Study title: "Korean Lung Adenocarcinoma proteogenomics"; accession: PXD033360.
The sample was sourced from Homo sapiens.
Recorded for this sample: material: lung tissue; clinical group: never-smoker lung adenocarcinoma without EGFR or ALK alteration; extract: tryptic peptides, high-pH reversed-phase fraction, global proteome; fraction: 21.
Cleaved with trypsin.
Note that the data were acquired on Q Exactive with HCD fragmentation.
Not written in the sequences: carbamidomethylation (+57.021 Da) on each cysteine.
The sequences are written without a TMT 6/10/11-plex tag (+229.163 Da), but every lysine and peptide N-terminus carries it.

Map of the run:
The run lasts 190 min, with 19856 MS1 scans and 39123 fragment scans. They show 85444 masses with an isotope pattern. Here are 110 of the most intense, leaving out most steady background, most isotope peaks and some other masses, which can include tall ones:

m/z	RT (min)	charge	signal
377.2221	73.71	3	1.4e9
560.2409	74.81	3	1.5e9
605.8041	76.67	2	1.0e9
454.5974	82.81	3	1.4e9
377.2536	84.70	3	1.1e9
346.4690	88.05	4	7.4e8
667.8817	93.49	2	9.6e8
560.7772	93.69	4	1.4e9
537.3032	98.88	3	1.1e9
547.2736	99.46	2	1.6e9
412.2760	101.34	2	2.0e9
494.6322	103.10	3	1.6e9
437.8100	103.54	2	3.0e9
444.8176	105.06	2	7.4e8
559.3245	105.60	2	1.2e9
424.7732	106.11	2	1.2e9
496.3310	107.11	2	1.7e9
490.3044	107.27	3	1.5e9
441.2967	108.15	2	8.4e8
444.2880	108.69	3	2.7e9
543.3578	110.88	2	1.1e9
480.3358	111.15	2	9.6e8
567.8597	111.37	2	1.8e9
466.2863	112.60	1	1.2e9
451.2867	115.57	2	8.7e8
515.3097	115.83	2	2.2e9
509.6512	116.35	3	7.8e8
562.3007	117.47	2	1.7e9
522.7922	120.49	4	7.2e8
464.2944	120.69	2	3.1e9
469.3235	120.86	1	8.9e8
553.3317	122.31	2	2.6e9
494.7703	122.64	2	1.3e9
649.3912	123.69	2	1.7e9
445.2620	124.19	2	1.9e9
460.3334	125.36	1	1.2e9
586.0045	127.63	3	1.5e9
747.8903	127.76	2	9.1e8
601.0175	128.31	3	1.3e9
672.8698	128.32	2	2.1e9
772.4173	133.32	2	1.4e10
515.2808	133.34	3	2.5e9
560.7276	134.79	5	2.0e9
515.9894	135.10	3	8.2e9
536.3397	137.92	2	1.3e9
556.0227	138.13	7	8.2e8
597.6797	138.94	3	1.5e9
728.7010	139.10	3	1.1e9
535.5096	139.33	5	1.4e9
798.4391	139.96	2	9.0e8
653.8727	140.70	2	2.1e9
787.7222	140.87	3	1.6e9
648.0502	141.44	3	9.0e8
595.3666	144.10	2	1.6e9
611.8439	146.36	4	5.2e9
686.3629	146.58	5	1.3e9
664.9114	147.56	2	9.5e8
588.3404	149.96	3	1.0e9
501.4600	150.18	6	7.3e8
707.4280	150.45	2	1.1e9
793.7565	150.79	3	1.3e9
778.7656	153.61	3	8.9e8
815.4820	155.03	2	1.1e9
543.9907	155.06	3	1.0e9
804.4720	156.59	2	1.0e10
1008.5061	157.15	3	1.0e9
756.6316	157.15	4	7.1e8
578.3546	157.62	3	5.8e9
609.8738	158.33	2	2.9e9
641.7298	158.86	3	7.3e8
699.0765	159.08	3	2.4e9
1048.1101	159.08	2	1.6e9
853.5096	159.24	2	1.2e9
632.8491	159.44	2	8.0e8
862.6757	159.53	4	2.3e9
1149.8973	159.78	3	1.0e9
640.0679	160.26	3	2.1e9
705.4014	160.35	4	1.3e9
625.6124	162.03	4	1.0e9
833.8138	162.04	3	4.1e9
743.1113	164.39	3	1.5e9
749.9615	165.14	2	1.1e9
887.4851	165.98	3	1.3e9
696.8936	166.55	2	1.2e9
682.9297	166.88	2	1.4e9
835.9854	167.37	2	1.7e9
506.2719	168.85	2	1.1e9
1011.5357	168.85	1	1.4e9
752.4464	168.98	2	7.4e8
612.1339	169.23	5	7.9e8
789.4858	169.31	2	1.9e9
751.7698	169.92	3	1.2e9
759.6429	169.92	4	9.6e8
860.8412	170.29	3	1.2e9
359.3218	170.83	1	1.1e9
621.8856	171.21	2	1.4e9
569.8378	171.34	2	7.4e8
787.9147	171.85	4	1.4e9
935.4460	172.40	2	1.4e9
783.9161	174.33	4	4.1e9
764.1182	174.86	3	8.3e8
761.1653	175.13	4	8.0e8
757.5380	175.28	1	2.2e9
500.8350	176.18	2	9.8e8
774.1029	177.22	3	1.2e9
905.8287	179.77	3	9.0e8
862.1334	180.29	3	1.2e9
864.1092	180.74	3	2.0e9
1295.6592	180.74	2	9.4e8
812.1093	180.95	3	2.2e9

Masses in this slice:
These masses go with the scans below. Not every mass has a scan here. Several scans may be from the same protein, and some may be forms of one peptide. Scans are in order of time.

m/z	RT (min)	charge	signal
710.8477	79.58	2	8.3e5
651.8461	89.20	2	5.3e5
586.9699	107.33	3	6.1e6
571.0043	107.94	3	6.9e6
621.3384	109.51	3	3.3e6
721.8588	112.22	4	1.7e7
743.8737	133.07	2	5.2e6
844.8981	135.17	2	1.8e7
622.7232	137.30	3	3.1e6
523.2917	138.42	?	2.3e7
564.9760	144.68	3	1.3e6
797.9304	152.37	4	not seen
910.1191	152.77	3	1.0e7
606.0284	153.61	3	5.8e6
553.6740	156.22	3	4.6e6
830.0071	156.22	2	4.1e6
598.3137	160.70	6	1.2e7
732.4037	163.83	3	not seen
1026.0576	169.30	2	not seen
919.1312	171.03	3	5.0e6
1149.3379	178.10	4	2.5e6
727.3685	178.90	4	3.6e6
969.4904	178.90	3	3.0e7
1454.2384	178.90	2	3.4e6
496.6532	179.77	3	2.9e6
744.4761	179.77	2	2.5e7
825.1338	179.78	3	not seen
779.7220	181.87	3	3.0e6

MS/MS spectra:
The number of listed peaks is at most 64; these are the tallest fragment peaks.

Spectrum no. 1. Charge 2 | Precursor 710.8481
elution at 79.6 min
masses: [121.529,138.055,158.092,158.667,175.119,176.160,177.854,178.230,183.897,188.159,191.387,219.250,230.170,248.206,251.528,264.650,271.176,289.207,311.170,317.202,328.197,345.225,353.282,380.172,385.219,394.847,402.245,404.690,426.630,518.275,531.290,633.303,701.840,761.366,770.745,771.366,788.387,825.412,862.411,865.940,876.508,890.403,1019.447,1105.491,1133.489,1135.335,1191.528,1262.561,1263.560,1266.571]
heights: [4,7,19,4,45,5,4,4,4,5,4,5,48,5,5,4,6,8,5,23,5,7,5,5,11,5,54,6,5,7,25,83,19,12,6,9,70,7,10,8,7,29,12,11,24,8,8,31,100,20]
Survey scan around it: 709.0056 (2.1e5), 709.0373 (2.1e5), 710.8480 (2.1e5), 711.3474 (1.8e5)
Peptide: SGSGDQEEGGLR
Conf.: almost certain, 99%
From: Periaxin (PRX, Q9BXM0)
What each peak is: b5 (633.303) | y7 (788.387) | y4 (402.245) | intact tag (230.170) | y1 (175.119) | b7 (890.403) | y5 (531.290) | b10 (1133.489) | b1 (317.202) | y1-NH3 (158.092) | parent-H2O(2+) (701.840) | b8 (1019.447) | b6 (761.366) | y4-NH3 (385.219) | a10 (1105.491) | a7 (862.411) | y7-NH3 (771.366) | a1 (289.207) | y3 (345.225) | b4 (518.275) | y2-NH3 (271.176) | y3-NH3 (328.197)

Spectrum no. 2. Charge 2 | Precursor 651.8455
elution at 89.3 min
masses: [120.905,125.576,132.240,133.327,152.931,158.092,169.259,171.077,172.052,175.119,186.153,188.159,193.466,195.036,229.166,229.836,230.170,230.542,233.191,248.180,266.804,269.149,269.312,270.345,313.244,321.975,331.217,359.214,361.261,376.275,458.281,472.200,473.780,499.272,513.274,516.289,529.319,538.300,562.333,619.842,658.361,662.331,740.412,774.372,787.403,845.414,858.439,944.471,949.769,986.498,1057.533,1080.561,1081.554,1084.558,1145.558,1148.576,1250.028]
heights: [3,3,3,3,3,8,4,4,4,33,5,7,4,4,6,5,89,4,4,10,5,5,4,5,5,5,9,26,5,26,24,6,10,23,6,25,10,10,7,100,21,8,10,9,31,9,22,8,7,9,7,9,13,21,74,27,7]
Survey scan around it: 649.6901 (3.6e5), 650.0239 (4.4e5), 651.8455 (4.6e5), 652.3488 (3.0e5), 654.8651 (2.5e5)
Peptide: EVAEEAQAAR
Conf.: almost certain, 99%
From: Periaxin (PRX, Q9BXM0)
What each peak is: intact tag (230.170) | y1 (175.119) | b5 (787.403) | b1 (359.214) | y5 (516.289) | b2 (458.281) | b6 (858.439) | b4 (658.361) | b3 (529.319) | b7 (986.498) | a1 (331.217) | y8 (845.414) | y7 (774.372) | y9 (944.471) | y1-NH3 (158.092) | b8 (1057.533)

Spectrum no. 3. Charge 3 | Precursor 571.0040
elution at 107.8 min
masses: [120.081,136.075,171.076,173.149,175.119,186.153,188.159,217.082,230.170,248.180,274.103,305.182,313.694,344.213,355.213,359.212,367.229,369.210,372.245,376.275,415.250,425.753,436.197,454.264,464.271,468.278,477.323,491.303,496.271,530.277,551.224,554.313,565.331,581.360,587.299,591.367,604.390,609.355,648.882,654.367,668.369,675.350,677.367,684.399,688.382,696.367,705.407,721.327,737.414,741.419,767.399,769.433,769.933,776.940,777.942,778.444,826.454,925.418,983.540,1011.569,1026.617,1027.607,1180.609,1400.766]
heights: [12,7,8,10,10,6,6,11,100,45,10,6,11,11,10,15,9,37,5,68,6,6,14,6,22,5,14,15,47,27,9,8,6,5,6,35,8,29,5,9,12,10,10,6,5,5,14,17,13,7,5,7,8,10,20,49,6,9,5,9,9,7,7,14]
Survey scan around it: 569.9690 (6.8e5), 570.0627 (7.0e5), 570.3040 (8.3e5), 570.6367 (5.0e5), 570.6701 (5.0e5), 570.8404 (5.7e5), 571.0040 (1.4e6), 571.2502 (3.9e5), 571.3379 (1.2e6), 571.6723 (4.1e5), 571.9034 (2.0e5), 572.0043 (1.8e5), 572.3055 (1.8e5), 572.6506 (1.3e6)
Peptide: EHLQLGVNNTK
Conf.: almost certain, 99%
From: Dystonin (DST, Q03001)
What each peak is: intact tag (230.170) | y1 (376.275) | b2 (496.271) | b4(2+) (369.210) | y3 (591.367) | b3 (609.355) | b1 (359.212) | y4 (705.407) | y2 (477.323) | b4 (737.414) | b10(2+) (668.369) | b5(2+) (425.753) | b3(2+) (305.182) | parent-NH3(3+) (565.331) | b6(2+) (454.264) | a2 (468.278) | y4-NH3 (688.382) | a3 (581.360)

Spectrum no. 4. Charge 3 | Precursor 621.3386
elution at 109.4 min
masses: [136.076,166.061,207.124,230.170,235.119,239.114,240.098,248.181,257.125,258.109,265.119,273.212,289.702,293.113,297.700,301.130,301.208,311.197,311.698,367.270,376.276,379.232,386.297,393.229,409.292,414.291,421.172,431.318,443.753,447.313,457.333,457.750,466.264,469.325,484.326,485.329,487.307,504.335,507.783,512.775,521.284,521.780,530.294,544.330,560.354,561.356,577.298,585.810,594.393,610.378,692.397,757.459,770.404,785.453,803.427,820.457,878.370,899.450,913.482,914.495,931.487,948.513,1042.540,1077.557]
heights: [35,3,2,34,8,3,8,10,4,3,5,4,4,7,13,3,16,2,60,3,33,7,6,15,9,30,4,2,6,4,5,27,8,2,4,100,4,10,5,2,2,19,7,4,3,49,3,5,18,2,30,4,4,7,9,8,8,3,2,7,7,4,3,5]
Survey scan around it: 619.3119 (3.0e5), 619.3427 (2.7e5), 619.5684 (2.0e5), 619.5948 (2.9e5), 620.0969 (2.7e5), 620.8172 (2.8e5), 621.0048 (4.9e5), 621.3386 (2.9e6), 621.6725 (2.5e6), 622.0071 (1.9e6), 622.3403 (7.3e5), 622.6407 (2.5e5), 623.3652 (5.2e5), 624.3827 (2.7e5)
Peptide: AIAHYEQQMGQK
Conf.: almost certain, 99%
From: Guanylate-binding protein 1 (GBP1, P32455) (or a close relative)
What each peak is: b3 (485.329) | b4(2+) (311.698) | y3 (561.356) | Imm-Y (136.076) | intact tag (230.170) | y1 (376.276) | y4 (692.397) | b2 (414.291) | b6(2+) (457.750) | b7(2+) (521.780) | b1 (301.208) | b5(2+) (393.229) | y2 (504.335) | y5-NH3 (803.427) | int. EQ-H2O (240.098) | y5 (820.457) | int. YE (293.113) | b5 (785.453) | b6 (914.495) | y6-NH3 (931.487) | a2 (386.297) | b8(2+) (585.810) | a3 (457.333) | int. YE-CO (265.119) | y7 (1077.557) | int. YEQ (421.172) | y3-NH3 (544.330) | y6 (948.513) | int. QQ (257.125) | a5 (757.459) | a1 (273.212) | y2-NH3 (487.307) | int. HY (301.130) | int. EQ (258.109) | b8-NH3(2+) (577.298) | b7-H2O(2+) (512.775)

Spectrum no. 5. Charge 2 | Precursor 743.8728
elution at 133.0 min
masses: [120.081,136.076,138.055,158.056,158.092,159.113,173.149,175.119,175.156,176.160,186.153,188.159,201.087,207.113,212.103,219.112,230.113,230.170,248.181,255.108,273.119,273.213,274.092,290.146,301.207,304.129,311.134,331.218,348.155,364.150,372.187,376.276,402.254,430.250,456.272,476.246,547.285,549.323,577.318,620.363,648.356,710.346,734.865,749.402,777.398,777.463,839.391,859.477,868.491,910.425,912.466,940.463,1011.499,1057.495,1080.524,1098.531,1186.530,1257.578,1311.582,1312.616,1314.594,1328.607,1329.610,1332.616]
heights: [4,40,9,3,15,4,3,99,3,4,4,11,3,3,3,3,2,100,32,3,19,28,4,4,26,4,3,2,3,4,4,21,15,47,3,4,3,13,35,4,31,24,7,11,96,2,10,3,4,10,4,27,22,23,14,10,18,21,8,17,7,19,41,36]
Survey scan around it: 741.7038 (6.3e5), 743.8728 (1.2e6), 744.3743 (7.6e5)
Peptide: AEFAEYASVDR
Conf.: almost certain, 99%
From: Phosphoprotein associated with glycosphingolipid-enriched microdomains 1 (PAG1, Q9NWQ8)
What each peak is: intact tag (230.170) | y1 (175.119) | b5 (777.398) | b2 (430.250) | Imm-Y (136.076) | b3 (577.318) | b4 (648.356) | a1 (273.213) | b6 (940.463) | b1 (301.207) | y6 (710.346) | y9 (1057.495) | b7 (1011.499) | y2-NH3 (273.119) | y10 (1186.530) | b10 (1312.616) | y1-NH3 (158.092) | a2 (402.254) | b8-H2O (1080.524) | a3 (549.323) | a5 (749.402) | y8 (910.425) | y7 (839.391) | b8 (1098.531) | parent-H2O(2+) (734.865) | y3-NH3 (372.187) | y2 (290.146) | y4 (476.246) | int. AEY (364.150) | Imm-F (120.081) | a6 (912.466) | a4 (620.363) | y5 (547.285) | int. AE (201.087) | int. EFA (348.155) | int. FA (219.112)

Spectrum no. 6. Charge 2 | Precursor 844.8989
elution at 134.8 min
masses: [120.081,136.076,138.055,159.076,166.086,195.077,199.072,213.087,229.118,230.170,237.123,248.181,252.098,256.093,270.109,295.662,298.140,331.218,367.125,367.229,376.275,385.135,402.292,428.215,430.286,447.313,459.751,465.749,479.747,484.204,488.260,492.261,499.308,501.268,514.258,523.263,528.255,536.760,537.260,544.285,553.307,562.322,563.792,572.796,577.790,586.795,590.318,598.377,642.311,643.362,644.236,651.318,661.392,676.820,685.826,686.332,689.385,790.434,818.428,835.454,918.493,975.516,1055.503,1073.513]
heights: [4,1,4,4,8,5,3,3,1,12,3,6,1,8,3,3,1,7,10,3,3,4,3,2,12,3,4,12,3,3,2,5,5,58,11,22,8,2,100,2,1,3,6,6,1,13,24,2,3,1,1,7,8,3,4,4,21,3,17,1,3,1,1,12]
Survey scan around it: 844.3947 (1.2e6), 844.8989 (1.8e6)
Peptide: unassigned

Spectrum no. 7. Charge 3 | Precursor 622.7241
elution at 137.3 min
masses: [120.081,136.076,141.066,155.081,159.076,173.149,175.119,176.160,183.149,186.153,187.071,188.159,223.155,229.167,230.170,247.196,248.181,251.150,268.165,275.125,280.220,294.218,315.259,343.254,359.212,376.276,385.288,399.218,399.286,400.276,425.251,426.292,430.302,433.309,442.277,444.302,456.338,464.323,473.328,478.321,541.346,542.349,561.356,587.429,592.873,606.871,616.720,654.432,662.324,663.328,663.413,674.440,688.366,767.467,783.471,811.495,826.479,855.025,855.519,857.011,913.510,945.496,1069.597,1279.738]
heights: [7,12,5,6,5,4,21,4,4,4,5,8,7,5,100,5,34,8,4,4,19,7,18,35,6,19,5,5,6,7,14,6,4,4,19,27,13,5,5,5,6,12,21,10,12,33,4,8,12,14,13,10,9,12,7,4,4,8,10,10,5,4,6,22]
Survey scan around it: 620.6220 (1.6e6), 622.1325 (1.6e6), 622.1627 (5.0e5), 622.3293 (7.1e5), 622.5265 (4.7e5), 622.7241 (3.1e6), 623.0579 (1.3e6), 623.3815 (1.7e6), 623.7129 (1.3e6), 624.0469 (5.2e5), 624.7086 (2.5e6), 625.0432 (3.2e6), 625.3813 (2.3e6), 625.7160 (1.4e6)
Peptide: KPLGTQELVPGLR
Conf.: almost certain, 99%
From: Isoform 2 of Ubiquitin carboxyl-terminal hydrolase 19 (USP19, O94966-2)
What each peak is: intact tag (230.170) | b7(2+) (606.871) | y12 (1279.738) | y1 (175.119) | y4 (442.277) | y4-NH3 (425.251) | b8(2+) (663.413) | b6(2+) (542.349) | b1 (587.429) | y6 (654.432) | y7 (783.471) | b1(2+) (294.218) | y5 (541.346) | b3(2+) (399.286) | y10 (1069.597) | b5(2+) (478.321) | int. PLG (268.165) | parent-H2O(3+) (616.720)

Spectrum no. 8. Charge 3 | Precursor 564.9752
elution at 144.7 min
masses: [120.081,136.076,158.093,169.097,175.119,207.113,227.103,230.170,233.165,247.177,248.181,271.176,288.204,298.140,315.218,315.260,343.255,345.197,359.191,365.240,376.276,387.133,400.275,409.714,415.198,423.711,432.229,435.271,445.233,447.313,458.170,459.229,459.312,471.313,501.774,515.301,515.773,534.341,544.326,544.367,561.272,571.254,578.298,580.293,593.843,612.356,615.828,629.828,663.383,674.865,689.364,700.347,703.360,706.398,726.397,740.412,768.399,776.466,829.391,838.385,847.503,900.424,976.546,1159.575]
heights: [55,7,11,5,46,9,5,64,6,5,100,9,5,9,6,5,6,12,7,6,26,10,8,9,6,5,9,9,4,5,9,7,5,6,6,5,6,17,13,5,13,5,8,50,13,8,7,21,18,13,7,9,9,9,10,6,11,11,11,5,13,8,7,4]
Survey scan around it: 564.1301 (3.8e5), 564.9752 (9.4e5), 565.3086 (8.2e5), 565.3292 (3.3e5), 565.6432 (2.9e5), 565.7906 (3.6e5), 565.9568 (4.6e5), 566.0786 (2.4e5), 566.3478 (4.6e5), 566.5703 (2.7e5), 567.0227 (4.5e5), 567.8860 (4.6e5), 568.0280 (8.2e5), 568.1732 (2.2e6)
Peptide: DSEREAIEVFIR
Conf.: almost certain, 99%
From: Guanylate-binding protein 1 (GBP1, P32455)
What each peak is: intact tag (230.170) | Imm-F (120.081) | b8(2+) (580.293) | y1 (175.119) | b9(2+) (629.828) | y5 (663.383) | y4 (534.341) | y11(2+) (674.865) | y7 (847.503) | b3 (561.272) | b1 (345.197) | y6 (776.466) | b5-NH3 (829.391) | y1-NH3 (158.093) | y3 (435.271) | b4-NH3 (700.347) | b10(2+) (703.360) | y2-NH3 (271.176) | b2 (432.229) | b6-NH3 (900.424) | y8 (976.546) | b4(2+) (359.191) | b6(2+) (459.229) | b7(2+) (515.773) | b5-NH3(2+) (415.198) | y2 (288.204) | b5(2+) (423.711) | b8 (1159.575)

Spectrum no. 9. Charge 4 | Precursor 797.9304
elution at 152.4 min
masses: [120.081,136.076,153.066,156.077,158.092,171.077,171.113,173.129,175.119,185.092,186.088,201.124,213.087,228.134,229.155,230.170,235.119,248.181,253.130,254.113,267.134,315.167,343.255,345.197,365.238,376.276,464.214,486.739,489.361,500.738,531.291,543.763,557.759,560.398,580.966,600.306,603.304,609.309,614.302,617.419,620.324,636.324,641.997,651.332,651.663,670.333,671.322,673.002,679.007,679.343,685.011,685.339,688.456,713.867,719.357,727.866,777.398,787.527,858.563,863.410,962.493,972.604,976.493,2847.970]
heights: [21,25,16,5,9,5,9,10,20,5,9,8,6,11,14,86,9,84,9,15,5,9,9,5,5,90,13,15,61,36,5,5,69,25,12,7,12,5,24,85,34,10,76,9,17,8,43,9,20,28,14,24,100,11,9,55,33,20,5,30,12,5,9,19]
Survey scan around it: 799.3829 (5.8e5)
Peptide: QFDQDHNINLVSM(+15.99)EVTVNAVAGALK via the M+1 peak
Conf.: almost certain, 99%
From: Rho GTPase-activating protein 5 (ARHGAP5, Q13017)
What each peak is: y5 (688.456) | y1 (376.276) | intact tag (230.170) | y4 (617.419) | b7(2+) (557.759) | y2 (489.361) | b10(2+) (727.866) | b9(2+) (671.322) | b6(2+) (500.738) | b3 (620.324) | b11(2+) (777.398) | b5 (863.410) | y3 (560.398) | b8(2+) (614.302) | Imm-F (120.081) | y6 (787.527) | b3-NH3 (603.304) | int. NI (228.134) | int. VT-CO (173.129) | int. NA-CO (158.092) | int. TVN (315.167) | b10-NH3(2+) (719.357) | int. NA (186.088) | int. AV (171.113) | int. VT (201.124) | y8 (972.604) | y7 (858.563)

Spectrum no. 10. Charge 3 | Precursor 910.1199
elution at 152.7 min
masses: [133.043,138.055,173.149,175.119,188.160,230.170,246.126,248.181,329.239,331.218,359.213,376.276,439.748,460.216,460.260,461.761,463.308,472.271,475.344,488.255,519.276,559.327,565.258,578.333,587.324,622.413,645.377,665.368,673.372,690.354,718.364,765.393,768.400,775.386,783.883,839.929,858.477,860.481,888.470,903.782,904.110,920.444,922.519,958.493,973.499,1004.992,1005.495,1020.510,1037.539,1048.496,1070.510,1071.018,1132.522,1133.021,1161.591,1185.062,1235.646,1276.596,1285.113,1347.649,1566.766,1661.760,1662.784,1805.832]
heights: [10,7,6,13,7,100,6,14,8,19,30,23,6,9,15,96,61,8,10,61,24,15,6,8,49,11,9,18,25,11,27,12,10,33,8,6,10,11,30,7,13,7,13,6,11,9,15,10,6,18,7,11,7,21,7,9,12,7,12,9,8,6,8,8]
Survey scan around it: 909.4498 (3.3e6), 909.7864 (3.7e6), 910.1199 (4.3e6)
Peptide: EEVMGLCIGELNDDTRSDSK via the M+2 peak
Conf.: almost certain, 99%
From: Lys-63-specific deubiquitinase BRCC36 (BRCC3, P46736)
What each peak is: intact tag (230.170) | y6(2+) (461.761) | y2 (463.308) | b2 (488.255) | b3 (587.324) | b5 (775.386) | b6 (888.470) | b1 (359.213) | b4 (718.364) | y7(2+) (519.276) | y1 (376.276) | b18(2+) iso1 (1133.021) | a1 (331.218) | y4 (665.368) | b7 (1048.496) | y16(2+) iso1 (1005.495) | a2 (460.260) | a3 (559.327) | parent-NH3(3+) iso1 (904.110) | y6 (922.519) | y17(2+) iso1 (1071.018) | a6 (860.481) | y10(2+) (690.354) | y7-NH3 (1020.510) | Imm-C(cam) (133.043) | b10 (1347.649) | int. DTRS (460.216) | y16(2+) (1004.992) | y3 (578.333) | y17(2+) (1070.510) | parent-NH3(3+) (903.782) | b8 (1161.591) | b18(2+) (1132.522) | y13(2+) (839.929) | y7 (1037.539)

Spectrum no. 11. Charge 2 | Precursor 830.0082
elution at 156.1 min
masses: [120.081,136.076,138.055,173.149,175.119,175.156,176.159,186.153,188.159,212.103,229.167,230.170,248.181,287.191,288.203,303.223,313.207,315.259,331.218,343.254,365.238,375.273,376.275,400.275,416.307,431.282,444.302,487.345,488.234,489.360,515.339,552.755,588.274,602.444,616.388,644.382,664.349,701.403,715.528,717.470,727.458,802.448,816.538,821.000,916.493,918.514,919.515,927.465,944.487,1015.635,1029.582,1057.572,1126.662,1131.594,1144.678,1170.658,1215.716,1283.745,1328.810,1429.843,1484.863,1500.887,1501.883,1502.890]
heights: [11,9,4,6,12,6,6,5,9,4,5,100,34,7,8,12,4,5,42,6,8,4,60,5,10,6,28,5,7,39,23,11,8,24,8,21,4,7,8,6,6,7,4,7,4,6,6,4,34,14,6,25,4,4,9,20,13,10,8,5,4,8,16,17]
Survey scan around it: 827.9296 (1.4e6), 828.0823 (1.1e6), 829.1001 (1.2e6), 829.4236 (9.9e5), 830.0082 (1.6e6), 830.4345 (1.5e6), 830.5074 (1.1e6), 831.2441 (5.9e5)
Peptide: TIAEGENLLLK
Conf.: almost certain, 99%
From: Dystonin (DST, Q03001)
What each peak is: intact tag (230.170) | y1 (376.275) | b1 (331.218) | y2 (489.360) | b7 (944.487) | b2 (444.302) | b8 (1057.572) | y3 (602.444) | b3 (515.339) | b4 (644.382) | b9 (1170.658) | y7 (1015.635) | y9 (1215.716) | a1 (303.223) | b10 (1283.745) | a2 (416.307) | y8 (1144.678) | y10 (1328.810) | a4 (616.388) | y4 (715.528) | b5 (701.403) | parent-H2O(2+) (821.000) | a8 (1029.582) | a3 (487.345) | a7 (916.493) | b7-NH3 (927.465) | y8-H2O (1126.662)

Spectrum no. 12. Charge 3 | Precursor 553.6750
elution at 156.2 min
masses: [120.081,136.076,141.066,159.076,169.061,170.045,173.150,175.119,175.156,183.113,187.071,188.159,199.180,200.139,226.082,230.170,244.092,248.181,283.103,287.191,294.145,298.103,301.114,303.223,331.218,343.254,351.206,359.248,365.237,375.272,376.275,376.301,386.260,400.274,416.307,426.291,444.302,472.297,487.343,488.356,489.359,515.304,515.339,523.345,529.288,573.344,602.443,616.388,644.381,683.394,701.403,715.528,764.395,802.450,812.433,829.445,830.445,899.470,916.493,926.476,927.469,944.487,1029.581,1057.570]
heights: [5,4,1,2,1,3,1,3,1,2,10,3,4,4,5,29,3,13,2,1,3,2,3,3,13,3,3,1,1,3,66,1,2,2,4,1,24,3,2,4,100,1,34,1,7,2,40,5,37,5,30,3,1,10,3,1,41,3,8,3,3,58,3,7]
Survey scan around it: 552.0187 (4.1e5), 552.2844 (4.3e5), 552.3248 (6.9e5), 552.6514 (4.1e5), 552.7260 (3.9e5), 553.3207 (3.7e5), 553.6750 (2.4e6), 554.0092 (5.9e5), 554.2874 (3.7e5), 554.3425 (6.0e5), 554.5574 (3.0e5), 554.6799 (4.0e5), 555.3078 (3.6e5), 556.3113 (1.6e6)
Same neutral mass as scan 11, at another charge and at about the same time. The peaks in common include scan 11's b4, b5, b7, b8, y1, y2, y3 and y4.
Peptide: TIAEGENLLLK
Conf.: almost certain, 99%
From: Dystonin (DST, Q03001)
What each peak is: y2 (489.359) | y1 (376.275) | b7 (944.487) | b6 (830.445) | y3 (602.443) | b4 (644.381) | b3 (515.339) | b5 (701.403) | intact tag (230.170) | b2 (444.302) | b1 (331.218) | a6 (802.450) | int. EG (187.071) | a7 (916.493) | b8 (1057.570) | a4 (616.388) | int. EN-H2O (226.082) | b5-H2O (683.394) | a2 (416.307) | b6-H2O (812.433) | b7-NH3 (927.469) | int. GEN (301.114) | a1 (303.223) | int. EN (244.092) | y4 (715.528) | b7-H2O (926.476) | a8 (1029.581) | int. EG-CO (159.076) | a3 (487.343) | int. GEN-H2O (283.103) | b2-H2O (426.291) | int. EG-H2O (169.061) | y1-NH3 (359.248)

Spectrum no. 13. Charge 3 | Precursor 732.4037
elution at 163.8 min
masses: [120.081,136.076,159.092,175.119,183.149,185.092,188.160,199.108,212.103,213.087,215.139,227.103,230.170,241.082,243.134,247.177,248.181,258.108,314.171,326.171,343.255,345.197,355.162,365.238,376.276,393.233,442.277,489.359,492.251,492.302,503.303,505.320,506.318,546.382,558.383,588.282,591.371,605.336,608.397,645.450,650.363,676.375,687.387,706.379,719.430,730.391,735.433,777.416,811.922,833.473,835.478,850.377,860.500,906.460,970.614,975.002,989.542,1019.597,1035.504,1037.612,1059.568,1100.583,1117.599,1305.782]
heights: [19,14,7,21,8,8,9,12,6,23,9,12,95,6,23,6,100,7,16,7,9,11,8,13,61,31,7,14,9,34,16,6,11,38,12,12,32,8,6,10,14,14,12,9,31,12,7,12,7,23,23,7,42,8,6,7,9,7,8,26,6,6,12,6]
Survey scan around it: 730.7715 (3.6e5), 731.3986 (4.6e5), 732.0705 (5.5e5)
Peptide: MMLATEETSPDLVGIK via the M+2 peak
Conf.: almost certain, 99%
From: Dystonin (DST, Q03001)
What each peak is: intact tag (230.170) | y1 (376.276) | y3 (546.382) | y2 (489.359) | b4 (676.375) | b5 (777.416) | y4 (645.450) | b2 (492.251) | b7 (1035.504) | b3 (605.336) | b6 (906.460) | y7 (970.614)

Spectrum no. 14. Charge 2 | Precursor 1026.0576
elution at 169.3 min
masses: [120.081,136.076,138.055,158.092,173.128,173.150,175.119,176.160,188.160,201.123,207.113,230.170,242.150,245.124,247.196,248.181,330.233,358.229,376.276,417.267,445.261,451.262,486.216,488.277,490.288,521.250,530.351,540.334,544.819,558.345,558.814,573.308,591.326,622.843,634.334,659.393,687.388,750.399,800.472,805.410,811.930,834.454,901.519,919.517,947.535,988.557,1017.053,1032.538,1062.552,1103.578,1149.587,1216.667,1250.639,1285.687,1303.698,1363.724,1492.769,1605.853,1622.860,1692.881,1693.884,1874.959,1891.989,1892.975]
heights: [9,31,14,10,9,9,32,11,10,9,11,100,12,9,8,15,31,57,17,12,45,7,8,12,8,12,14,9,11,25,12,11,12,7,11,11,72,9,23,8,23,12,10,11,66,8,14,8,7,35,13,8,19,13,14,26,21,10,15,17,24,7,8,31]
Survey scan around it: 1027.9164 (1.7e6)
Peptide: QSLELTSDLSILQMSR via the M+1 peak
Conf.: almost certain, 99%
From: Sarcolemmal membrane-associated protein (SLMAP, Q14BN4)
What each peak is: intact tag (230.170) | b4 (687.388) | y8 (947.535) | b1 (358.229) | b2 (445.261) | b8 (1103.578) | y1 (175.119) | a1 (330.233) | y12 (1363.724) | b3 (558.345) | y15 iso1 (1693.884) | b5 (800.472) | y13 (1492.769) | y11 (1250.639) | y15 (1692.881) | a3 (530.351) | b10 (1303.698) | y10 (1149.587) | b10-H2O (1285.687) | y7 (834.454) | a2 (417.267) | y4 (521.250) | int. LQ (242.150) | y5 (634.334) | a4 (659.393) | b6 (901.519) | y14 (1605.853) | y1-NH3 (158.092) | int. SL (201.123) | b3-H2O (540.334) | y2-NH3 (245.124) | int. SL-CO (173.128) | b9 (1216.667) | b7 (988.557) | y9 (1062.552)

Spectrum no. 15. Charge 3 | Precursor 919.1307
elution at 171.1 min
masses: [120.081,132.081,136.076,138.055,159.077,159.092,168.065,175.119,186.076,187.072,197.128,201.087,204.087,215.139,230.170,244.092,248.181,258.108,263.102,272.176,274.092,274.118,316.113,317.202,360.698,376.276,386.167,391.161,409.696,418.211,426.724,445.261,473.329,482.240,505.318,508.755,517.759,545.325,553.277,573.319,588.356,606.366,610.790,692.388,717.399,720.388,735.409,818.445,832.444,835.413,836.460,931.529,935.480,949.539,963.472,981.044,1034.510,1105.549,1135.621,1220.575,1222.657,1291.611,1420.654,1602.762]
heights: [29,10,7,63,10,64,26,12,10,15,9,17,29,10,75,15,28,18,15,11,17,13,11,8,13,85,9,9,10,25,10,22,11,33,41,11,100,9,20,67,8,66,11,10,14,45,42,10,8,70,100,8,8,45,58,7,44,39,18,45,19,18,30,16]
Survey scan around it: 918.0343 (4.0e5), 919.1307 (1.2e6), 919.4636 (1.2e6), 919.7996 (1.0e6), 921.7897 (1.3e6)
Peptide: SQQFDQAADAELSWITETEK
Conf.: almost certain, 99%
From: Dystonin (DST, Q03001)
What each peak is: y5 (836.460) | y1 (376.276) | intact tag (230.170) | b5 (835.413) | b3 (573.319) | y3 (606.366) | Imm-W (159.092) | b6 (963.472) | b9 (1220.575) | b4 (720.388) | y6 (949.539) | b7 (1034.510) | y4 (735.409) | y2 (505.318) | b8 (1105.549) | b11 (1420.654) | Imm-F (120.081) | b2 (445.261) | y8 (1222.657) | y7 (1135.621) | int. AAD (258.108) | b10 (1291.611) | int. AE (201.087) | b13-H2O (1602.762) | int. FD (263.102) | int. AD (187.072) | int. DQ (244.092) | y4-H2O (717.399) | int. SW (274.118) | int. DAE (316.113) | y5-H2O (818.445) | int. AD-CO (159.077) | int. IT (215.139) | a4 (692.388) | a3 (545.325) | int. DQAA (386.167) | int. QFD (391.161) | int. IT-H2O (197.128) | b1 (317.202) | y6-H2O (931.529) | a6 (935.480) | y3-H2O (588.356)

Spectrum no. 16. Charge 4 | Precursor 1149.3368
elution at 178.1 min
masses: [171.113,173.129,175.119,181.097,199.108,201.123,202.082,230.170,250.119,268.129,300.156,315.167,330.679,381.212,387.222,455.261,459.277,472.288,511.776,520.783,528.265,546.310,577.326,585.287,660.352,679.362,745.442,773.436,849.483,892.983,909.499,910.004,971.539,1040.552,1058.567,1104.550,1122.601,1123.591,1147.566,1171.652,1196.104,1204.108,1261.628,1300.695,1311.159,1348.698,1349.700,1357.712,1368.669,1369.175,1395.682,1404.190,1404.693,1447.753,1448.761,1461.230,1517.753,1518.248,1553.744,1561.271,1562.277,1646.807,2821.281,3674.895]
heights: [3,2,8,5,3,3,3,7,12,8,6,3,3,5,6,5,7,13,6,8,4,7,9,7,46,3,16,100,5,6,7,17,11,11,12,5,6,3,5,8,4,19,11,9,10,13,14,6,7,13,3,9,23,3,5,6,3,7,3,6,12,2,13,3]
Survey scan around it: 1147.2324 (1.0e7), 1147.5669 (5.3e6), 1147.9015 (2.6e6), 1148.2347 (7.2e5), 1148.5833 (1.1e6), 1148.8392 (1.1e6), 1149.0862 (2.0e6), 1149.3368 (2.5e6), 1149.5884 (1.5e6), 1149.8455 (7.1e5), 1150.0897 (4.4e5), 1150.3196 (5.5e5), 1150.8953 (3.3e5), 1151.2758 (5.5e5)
Peptide: TQSNLPTSLEGLSNLADVDLSCNDLTRVPECLYTLPSLR via the M+3 peak
Conf.: almost certain, 98%
From: Protein flightless-1 homolog (FLII, Q13045)
What each peak is: b5 (773.436) | b4 (660.352) | y24(2+) iso1 (1404.693) | y20(2+) (1204.108) | y15(2+) iso1 (910.004) | a5 (745.442) | y11 iso1 (1349.700) | y4 (472.288) | y11 (1348.698) | y23(2+) iso1 (1369.175) | b8 (1058.567) | b8-H2O (1040.552) | b7 (971.539) | y21(2+) (1261.628) | y22(2+) (1311.159) | b10 (1300.695) | y24(2+) (1404.190) | y1 (175.119) | b9 (1171.652) | b2 (459.277) | y26(2+) iso1 (1518.248) | intact tag (230.170) | int. PTSLEG (585.287) | b3 (546.310) | y15(2+) (909.499) | y23(2+) (1368.669) | b11 (1357.712) | y27(2+) (1561.271) | int. LEG (300.156) | y9 (1122.601) | y4-NH3 (455.261) | y12 iso1 (1448.761) | y7 (849.483) | int. PT-H2O (181.097) | y19(2+) (1147.566) | int. PTSLE (528.265) | int. SL (201.123) | y12 (1447.753) | y24-NH3(2+) (1395.682) | int. SNL (315.167) | int. PT (199.108) | int. SN (202.082) | y26(2+) (1517.753) | int. GL (171.113) | int. SL-CO (173.129)

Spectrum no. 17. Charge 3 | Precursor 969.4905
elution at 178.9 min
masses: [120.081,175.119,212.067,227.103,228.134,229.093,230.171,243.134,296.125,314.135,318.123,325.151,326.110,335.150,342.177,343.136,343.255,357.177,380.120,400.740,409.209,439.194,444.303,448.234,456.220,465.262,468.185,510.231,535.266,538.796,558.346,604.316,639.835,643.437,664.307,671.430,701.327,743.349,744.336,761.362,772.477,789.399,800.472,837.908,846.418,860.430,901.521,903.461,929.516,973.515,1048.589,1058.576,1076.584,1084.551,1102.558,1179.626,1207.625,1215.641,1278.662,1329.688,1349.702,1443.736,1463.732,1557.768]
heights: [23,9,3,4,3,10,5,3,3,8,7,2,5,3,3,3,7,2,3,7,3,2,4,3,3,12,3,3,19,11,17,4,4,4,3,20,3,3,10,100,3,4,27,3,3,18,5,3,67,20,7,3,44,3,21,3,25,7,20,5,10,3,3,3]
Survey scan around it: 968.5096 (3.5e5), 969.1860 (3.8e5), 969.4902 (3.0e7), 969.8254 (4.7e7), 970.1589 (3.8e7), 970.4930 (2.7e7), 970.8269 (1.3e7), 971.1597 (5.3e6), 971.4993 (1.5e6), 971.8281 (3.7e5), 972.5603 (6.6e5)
Peptide: LTNLEEFMAANNNLELVPESLCR
Conf.: almost certain, 99%
From: Protein flightless-1 homolog (FLII, Q13045)
What each peak is: y6 (761.362) | b6 (929.516) | b7 (1076.584) | b5 (800.472) | b8 (1207.625) | Imm-F (120.081) | y9 (1102.558) | b4 (671.430) | b9 (1278.662) | y8 (973.515) | y4 (535.266) | y7 (860.430) | b3 (558.346) | b10 (1349.702) | int. NN (229.093) | y6-NH3 (744.336) | y1 (175.119) | int. PES (314.135) | y10 (1215.641) | a7 (1048.589) | y2-NH3 (318.123) | b1 (343.255) | a6 (901.521) | intact tag (230.171) | y11 (1329.688) | b2 (444.303) | int. PE (227.103) | a4 (643.437) | int. NNN (343.136) | a8 (1179.626) | y6-H2O (743.349) | a5 (772.477) | y3 (448.234) | int. NNL (342.177) | y2 (335.150) | int. LE (243.134) | b11 (1463.732) | y5 (664.307) | y9-H2O (1084.551) | int. NNNL (456.220) | int. NL (228.134) | int. PES-H2O (296.125) | b7-H2O (1058.576) | y13 (1557.768) | y12 (1443.736) | int. NLE (357.177)

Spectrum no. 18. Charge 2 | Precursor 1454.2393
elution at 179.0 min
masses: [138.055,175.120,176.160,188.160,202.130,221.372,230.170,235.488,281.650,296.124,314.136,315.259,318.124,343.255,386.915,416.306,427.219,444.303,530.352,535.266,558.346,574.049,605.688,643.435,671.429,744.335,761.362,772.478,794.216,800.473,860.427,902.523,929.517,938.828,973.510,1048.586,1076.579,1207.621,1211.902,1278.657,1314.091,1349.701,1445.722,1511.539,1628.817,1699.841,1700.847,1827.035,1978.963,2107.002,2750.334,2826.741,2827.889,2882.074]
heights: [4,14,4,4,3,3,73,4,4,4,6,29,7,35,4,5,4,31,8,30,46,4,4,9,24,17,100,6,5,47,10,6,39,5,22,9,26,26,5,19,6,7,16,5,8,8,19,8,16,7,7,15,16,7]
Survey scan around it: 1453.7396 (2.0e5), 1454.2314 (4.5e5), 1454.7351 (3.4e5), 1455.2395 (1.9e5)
Peptide: LTNLEEFMAANNNLELVPESLCR via the M+1 peak
Conf.: almost certain, 99%
From: Protein flightless-1 homolog (FLII, Q13045)
What each peak is: y6 (761.362) | intact tag (230.170) | b5 (800.473) | b3 (558.346) | b6 (929.517) | b1 (343.255) | b2 (444.303) | y4 (535.266) | a1 (315.259) | b7 (1076.579) | b8 (1207.621) | b4 (671.429) | y8 (973.510) | y15 iso1 (1700.847) | b9 (1278.657) | y6-NH3 (744.335) | b11-H2O (1445.722) | y1 (175.120) | y7 (860.427) | a4 (643.435) | a7 (1048.586) | y15 (1699.841) | y14 (1628.817) | a3 (530.352) | y2-NH3 (318.124) | b10 (1349.701) | y18 (2107.002) | a5 (772.478) | int. PES (314.136) | a2 (416.306) | int. PES-H2O (296.124) | int. PESL (427.219)

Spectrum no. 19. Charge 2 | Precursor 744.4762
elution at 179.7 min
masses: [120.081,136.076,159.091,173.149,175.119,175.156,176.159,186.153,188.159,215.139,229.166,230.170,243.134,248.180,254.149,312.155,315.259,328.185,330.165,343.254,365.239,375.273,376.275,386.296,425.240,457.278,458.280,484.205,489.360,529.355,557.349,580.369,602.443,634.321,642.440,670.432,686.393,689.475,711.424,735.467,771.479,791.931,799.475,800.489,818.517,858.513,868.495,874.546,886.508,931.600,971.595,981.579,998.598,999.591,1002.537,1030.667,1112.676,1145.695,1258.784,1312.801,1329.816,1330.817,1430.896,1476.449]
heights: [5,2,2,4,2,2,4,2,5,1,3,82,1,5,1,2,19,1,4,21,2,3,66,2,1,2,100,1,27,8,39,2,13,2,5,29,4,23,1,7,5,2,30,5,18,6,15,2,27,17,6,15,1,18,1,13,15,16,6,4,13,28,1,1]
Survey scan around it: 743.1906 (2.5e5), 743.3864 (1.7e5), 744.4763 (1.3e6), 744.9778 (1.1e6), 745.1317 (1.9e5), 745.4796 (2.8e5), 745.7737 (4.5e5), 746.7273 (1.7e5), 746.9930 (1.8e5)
Peptide: LDVLESLIK
Conf.: almost certain, 99%
From: Dystonin (DST, Q03001)
What each peak is: b2 (458.280) | intact tag (230.170) | y1 (376.275) | b3 (557.349) | b5 (799.475) | b4 (670.432) | b6 (886.508) | y2 (489.360) | y4 (689.475) | b1 (343.254) | a1 (315.259) | b7 (999.591) | y5 (818.517) | y6 (931.600) | y8 (1145.695) | b7-H2O (981.579) | b6-H2O (868.495) | b8 (1112.676) | y3 (602.443) | y7 (1030.667) | a3 (529.355) | parent-H2O(2+) (735.467) | a6 (858.513) | a7 (971.595) | a5 (771.479) | a4 (642.440) | int. LES (330.165) | int. LES-H2O (312.155) | int. LE (243.134) | int. DVL (328.185) | int. LE-CO (215.139)

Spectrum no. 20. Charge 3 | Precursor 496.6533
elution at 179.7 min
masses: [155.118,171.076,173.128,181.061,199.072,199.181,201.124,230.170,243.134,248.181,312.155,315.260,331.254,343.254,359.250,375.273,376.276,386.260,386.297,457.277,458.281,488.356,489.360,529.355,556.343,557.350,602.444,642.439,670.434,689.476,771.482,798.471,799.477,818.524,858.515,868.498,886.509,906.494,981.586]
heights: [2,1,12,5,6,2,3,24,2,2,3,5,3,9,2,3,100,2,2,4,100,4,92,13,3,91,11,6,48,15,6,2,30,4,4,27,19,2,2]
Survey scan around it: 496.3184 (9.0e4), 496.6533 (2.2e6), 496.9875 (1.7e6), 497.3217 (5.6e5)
Same neutral mass as scan 19, in a different charge state and at about the same time. Recurring here: that scan's b4, b5, b6, y1, y2, y3, y4 and y5.
Peptide: LDVLESLIK
Conf.: almost certain, 99%
From: Dystonin (DST, Q03001)
What each peak is: y1 (376.276) | b2 (458.281) | y2 (489.360) | b3 (557.350) | b4 (670.434) | b5 (799.477) | b6-H2O (868.498) | intact tag (230.170) | b6 (886.509) | y4 (689.476) | a3 (529.355) | int. SL-CO (173.128) | y3 (602.444) | b1 (343.254) | a4 (642.439) | a5 (771.482) | a1 (315.260) | a6 (858.515) | y5 (818.524) | int. SL (201.124) | y1-NH3 (359.250) | int. LE (243.134) | b7-H2O (981.586)

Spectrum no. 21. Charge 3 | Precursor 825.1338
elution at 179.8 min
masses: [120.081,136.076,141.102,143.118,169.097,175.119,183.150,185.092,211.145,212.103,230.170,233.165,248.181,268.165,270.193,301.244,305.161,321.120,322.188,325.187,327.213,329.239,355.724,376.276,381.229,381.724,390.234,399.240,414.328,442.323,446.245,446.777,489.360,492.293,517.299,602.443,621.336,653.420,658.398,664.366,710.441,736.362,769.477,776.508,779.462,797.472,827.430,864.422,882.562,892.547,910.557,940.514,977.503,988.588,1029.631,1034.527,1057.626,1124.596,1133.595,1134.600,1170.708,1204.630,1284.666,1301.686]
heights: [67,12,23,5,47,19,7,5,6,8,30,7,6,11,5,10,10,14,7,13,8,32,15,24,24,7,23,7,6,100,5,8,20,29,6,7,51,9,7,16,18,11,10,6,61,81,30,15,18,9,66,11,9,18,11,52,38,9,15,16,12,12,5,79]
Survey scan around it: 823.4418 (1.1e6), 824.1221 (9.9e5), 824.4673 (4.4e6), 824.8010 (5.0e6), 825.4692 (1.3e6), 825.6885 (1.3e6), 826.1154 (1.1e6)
Peptide: VLPNGSLFLPAVGIQDEGIFR via the M+2 peak
Conf.: almost certain, 99%
From: Advanced glycosylation end product-specific receptor (AGER, Q15109)
What each peak is: b2 (442.323) | b6 (797.472) | y12 (1301.686) | Imm-F (120.081) | b7 (910.557) | b6-H2O (779.462) | y9 (1034.527) | y5 (621.336) | int. PA (169.097) | b8 (1057.626) | b1 (329.239) | intact tag (230.170) | y4 (492.293) | int. PA-CO (141.102) | y1 (175.119) | a7 (882.562) | b5 (710.441) | y10 iso1 (1134.600) | y10 (1133.595) | y7 (864.422) | int. LPN (325.187) | b9 (1170.708) | y11 (1204.630) | a8 (1029.631) | y6 (736.362) | int. PAV (268.165) | y2-NH3 (305.161) | a6 (769.477) | a1 (301.244) | b7-H2O (892.547) | y8 (977.503) | b4 (653.420) | int. PN (212.103) | y2 (322.188) | int. LP-CO (183.150) | a2 (414.328) | int. LP (211.145) | y12-NH3 (1284.666)

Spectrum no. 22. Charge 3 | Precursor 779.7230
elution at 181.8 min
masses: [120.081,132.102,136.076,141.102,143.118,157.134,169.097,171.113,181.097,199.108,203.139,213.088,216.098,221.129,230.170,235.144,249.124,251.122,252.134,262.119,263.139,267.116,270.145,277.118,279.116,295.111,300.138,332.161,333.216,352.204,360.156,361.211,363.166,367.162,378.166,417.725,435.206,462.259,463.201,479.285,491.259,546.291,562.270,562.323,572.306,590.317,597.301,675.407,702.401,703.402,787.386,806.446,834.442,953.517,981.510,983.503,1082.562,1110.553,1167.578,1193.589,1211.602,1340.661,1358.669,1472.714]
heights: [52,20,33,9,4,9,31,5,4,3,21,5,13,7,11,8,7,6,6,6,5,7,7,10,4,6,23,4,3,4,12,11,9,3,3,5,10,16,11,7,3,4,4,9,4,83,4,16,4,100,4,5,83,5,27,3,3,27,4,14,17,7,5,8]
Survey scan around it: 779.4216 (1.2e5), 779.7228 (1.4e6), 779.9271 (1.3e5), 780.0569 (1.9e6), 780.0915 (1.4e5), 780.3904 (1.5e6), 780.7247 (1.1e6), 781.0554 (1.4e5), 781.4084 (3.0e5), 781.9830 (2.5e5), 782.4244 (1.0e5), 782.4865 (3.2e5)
Peptide: no peptide assigned

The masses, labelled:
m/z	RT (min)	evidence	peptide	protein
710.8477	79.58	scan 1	SGSGDQEEGGLR	PRX
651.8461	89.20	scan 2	EVAEEAQAAR	PRX
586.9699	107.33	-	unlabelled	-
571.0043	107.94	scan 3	EHLQLGVNNTK	DST
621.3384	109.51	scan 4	AIAHYEQQMGQK	GBP1 (or a close relative)
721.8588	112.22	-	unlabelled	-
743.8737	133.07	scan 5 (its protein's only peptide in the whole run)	AEFAEYASVDR	PAG1 (rests on one peptide)
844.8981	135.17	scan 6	unlabelled	-
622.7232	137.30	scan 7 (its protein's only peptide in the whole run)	KPLGTQELVPGLR	USP19 (rests on one peptide)
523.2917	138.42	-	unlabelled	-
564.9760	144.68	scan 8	DSEREAIEVFIR	GBP1
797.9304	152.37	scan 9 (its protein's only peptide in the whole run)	QFDQDHNINLVSM(+15.99)EVTVNAVAGALK via the M+1 peak	ARHGAP5 (rests on one peptide)
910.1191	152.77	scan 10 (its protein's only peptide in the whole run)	EEVMGLCIGELNDDTRSDSK via the M+2 peak	BRCC3 (rests on one peptide)
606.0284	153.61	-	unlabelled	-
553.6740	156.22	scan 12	TIAEGENLLLK	DST
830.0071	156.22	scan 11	TIAEGENLLLK	DST
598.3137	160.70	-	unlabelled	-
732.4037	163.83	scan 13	MMLATEETSPDLVGIK via the M+2 peak	DST
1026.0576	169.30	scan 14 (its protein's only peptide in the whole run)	QSLELTSDLSILQMSR via the M+1 peak	SLMAP (rests on one peptide)
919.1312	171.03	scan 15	SQQFDQAADAELSWITETEK	DST
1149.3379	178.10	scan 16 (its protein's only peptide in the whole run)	TQSNLPTSLEGLSNLADVDLSCNDLTRVPECLYTLPSLR via the M+3 peak	FLII (rests on one peptide)
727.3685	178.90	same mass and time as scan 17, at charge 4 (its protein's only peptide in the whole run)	LTNLEEFMAANNNLELVPESLCR	FLII (rests on one peptide)
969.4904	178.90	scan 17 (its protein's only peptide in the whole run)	LTNLEEFMAANNNLELVPESLCR	FLII (rests on one peptide)
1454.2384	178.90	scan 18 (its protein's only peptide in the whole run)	LTNLEEFMAANNNLELVPESLCR via the M+1 peak	FLII (rests on one peptide)
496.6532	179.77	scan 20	LDVLESLIK	DST
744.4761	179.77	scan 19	LDVLESLIK	DST
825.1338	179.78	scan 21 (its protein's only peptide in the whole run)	VLPNGSLFLPAVGIQDEGIFR via the M+2 peak	AGER (rests on one peptide)
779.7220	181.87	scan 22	unlabelled	-

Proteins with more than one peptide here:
- Scans 1 and 2: 2 peptides of Periaxin (PRX, Q9BXM0). These scans cover residues 197-206 and 1423-1434 of its 1461 residues.
- Scans 3, 11, 12, 13, 15, 19 and 20: 5 peptides of Dystonin (DST, Q03001). These scans cover residues 3005-3015, 4879-4887, 4906-4916, 5237-5252 and 5830-5849 of its 7570 residues.
- Scans 4 and 8: 2 peptides of Guanylate-binding protein 1 (GBP1, P32455). These scans cover residues 331-342 and 359-370 of its 592 residues. 1 of the peptides could also come from a close relative.
- Scans 16, 17 and 18: 2 peptides of Protein flightless-1 homolog (FLII, Q13045). These scans cover residues 211-249 and 316-338 of its 1269 residues.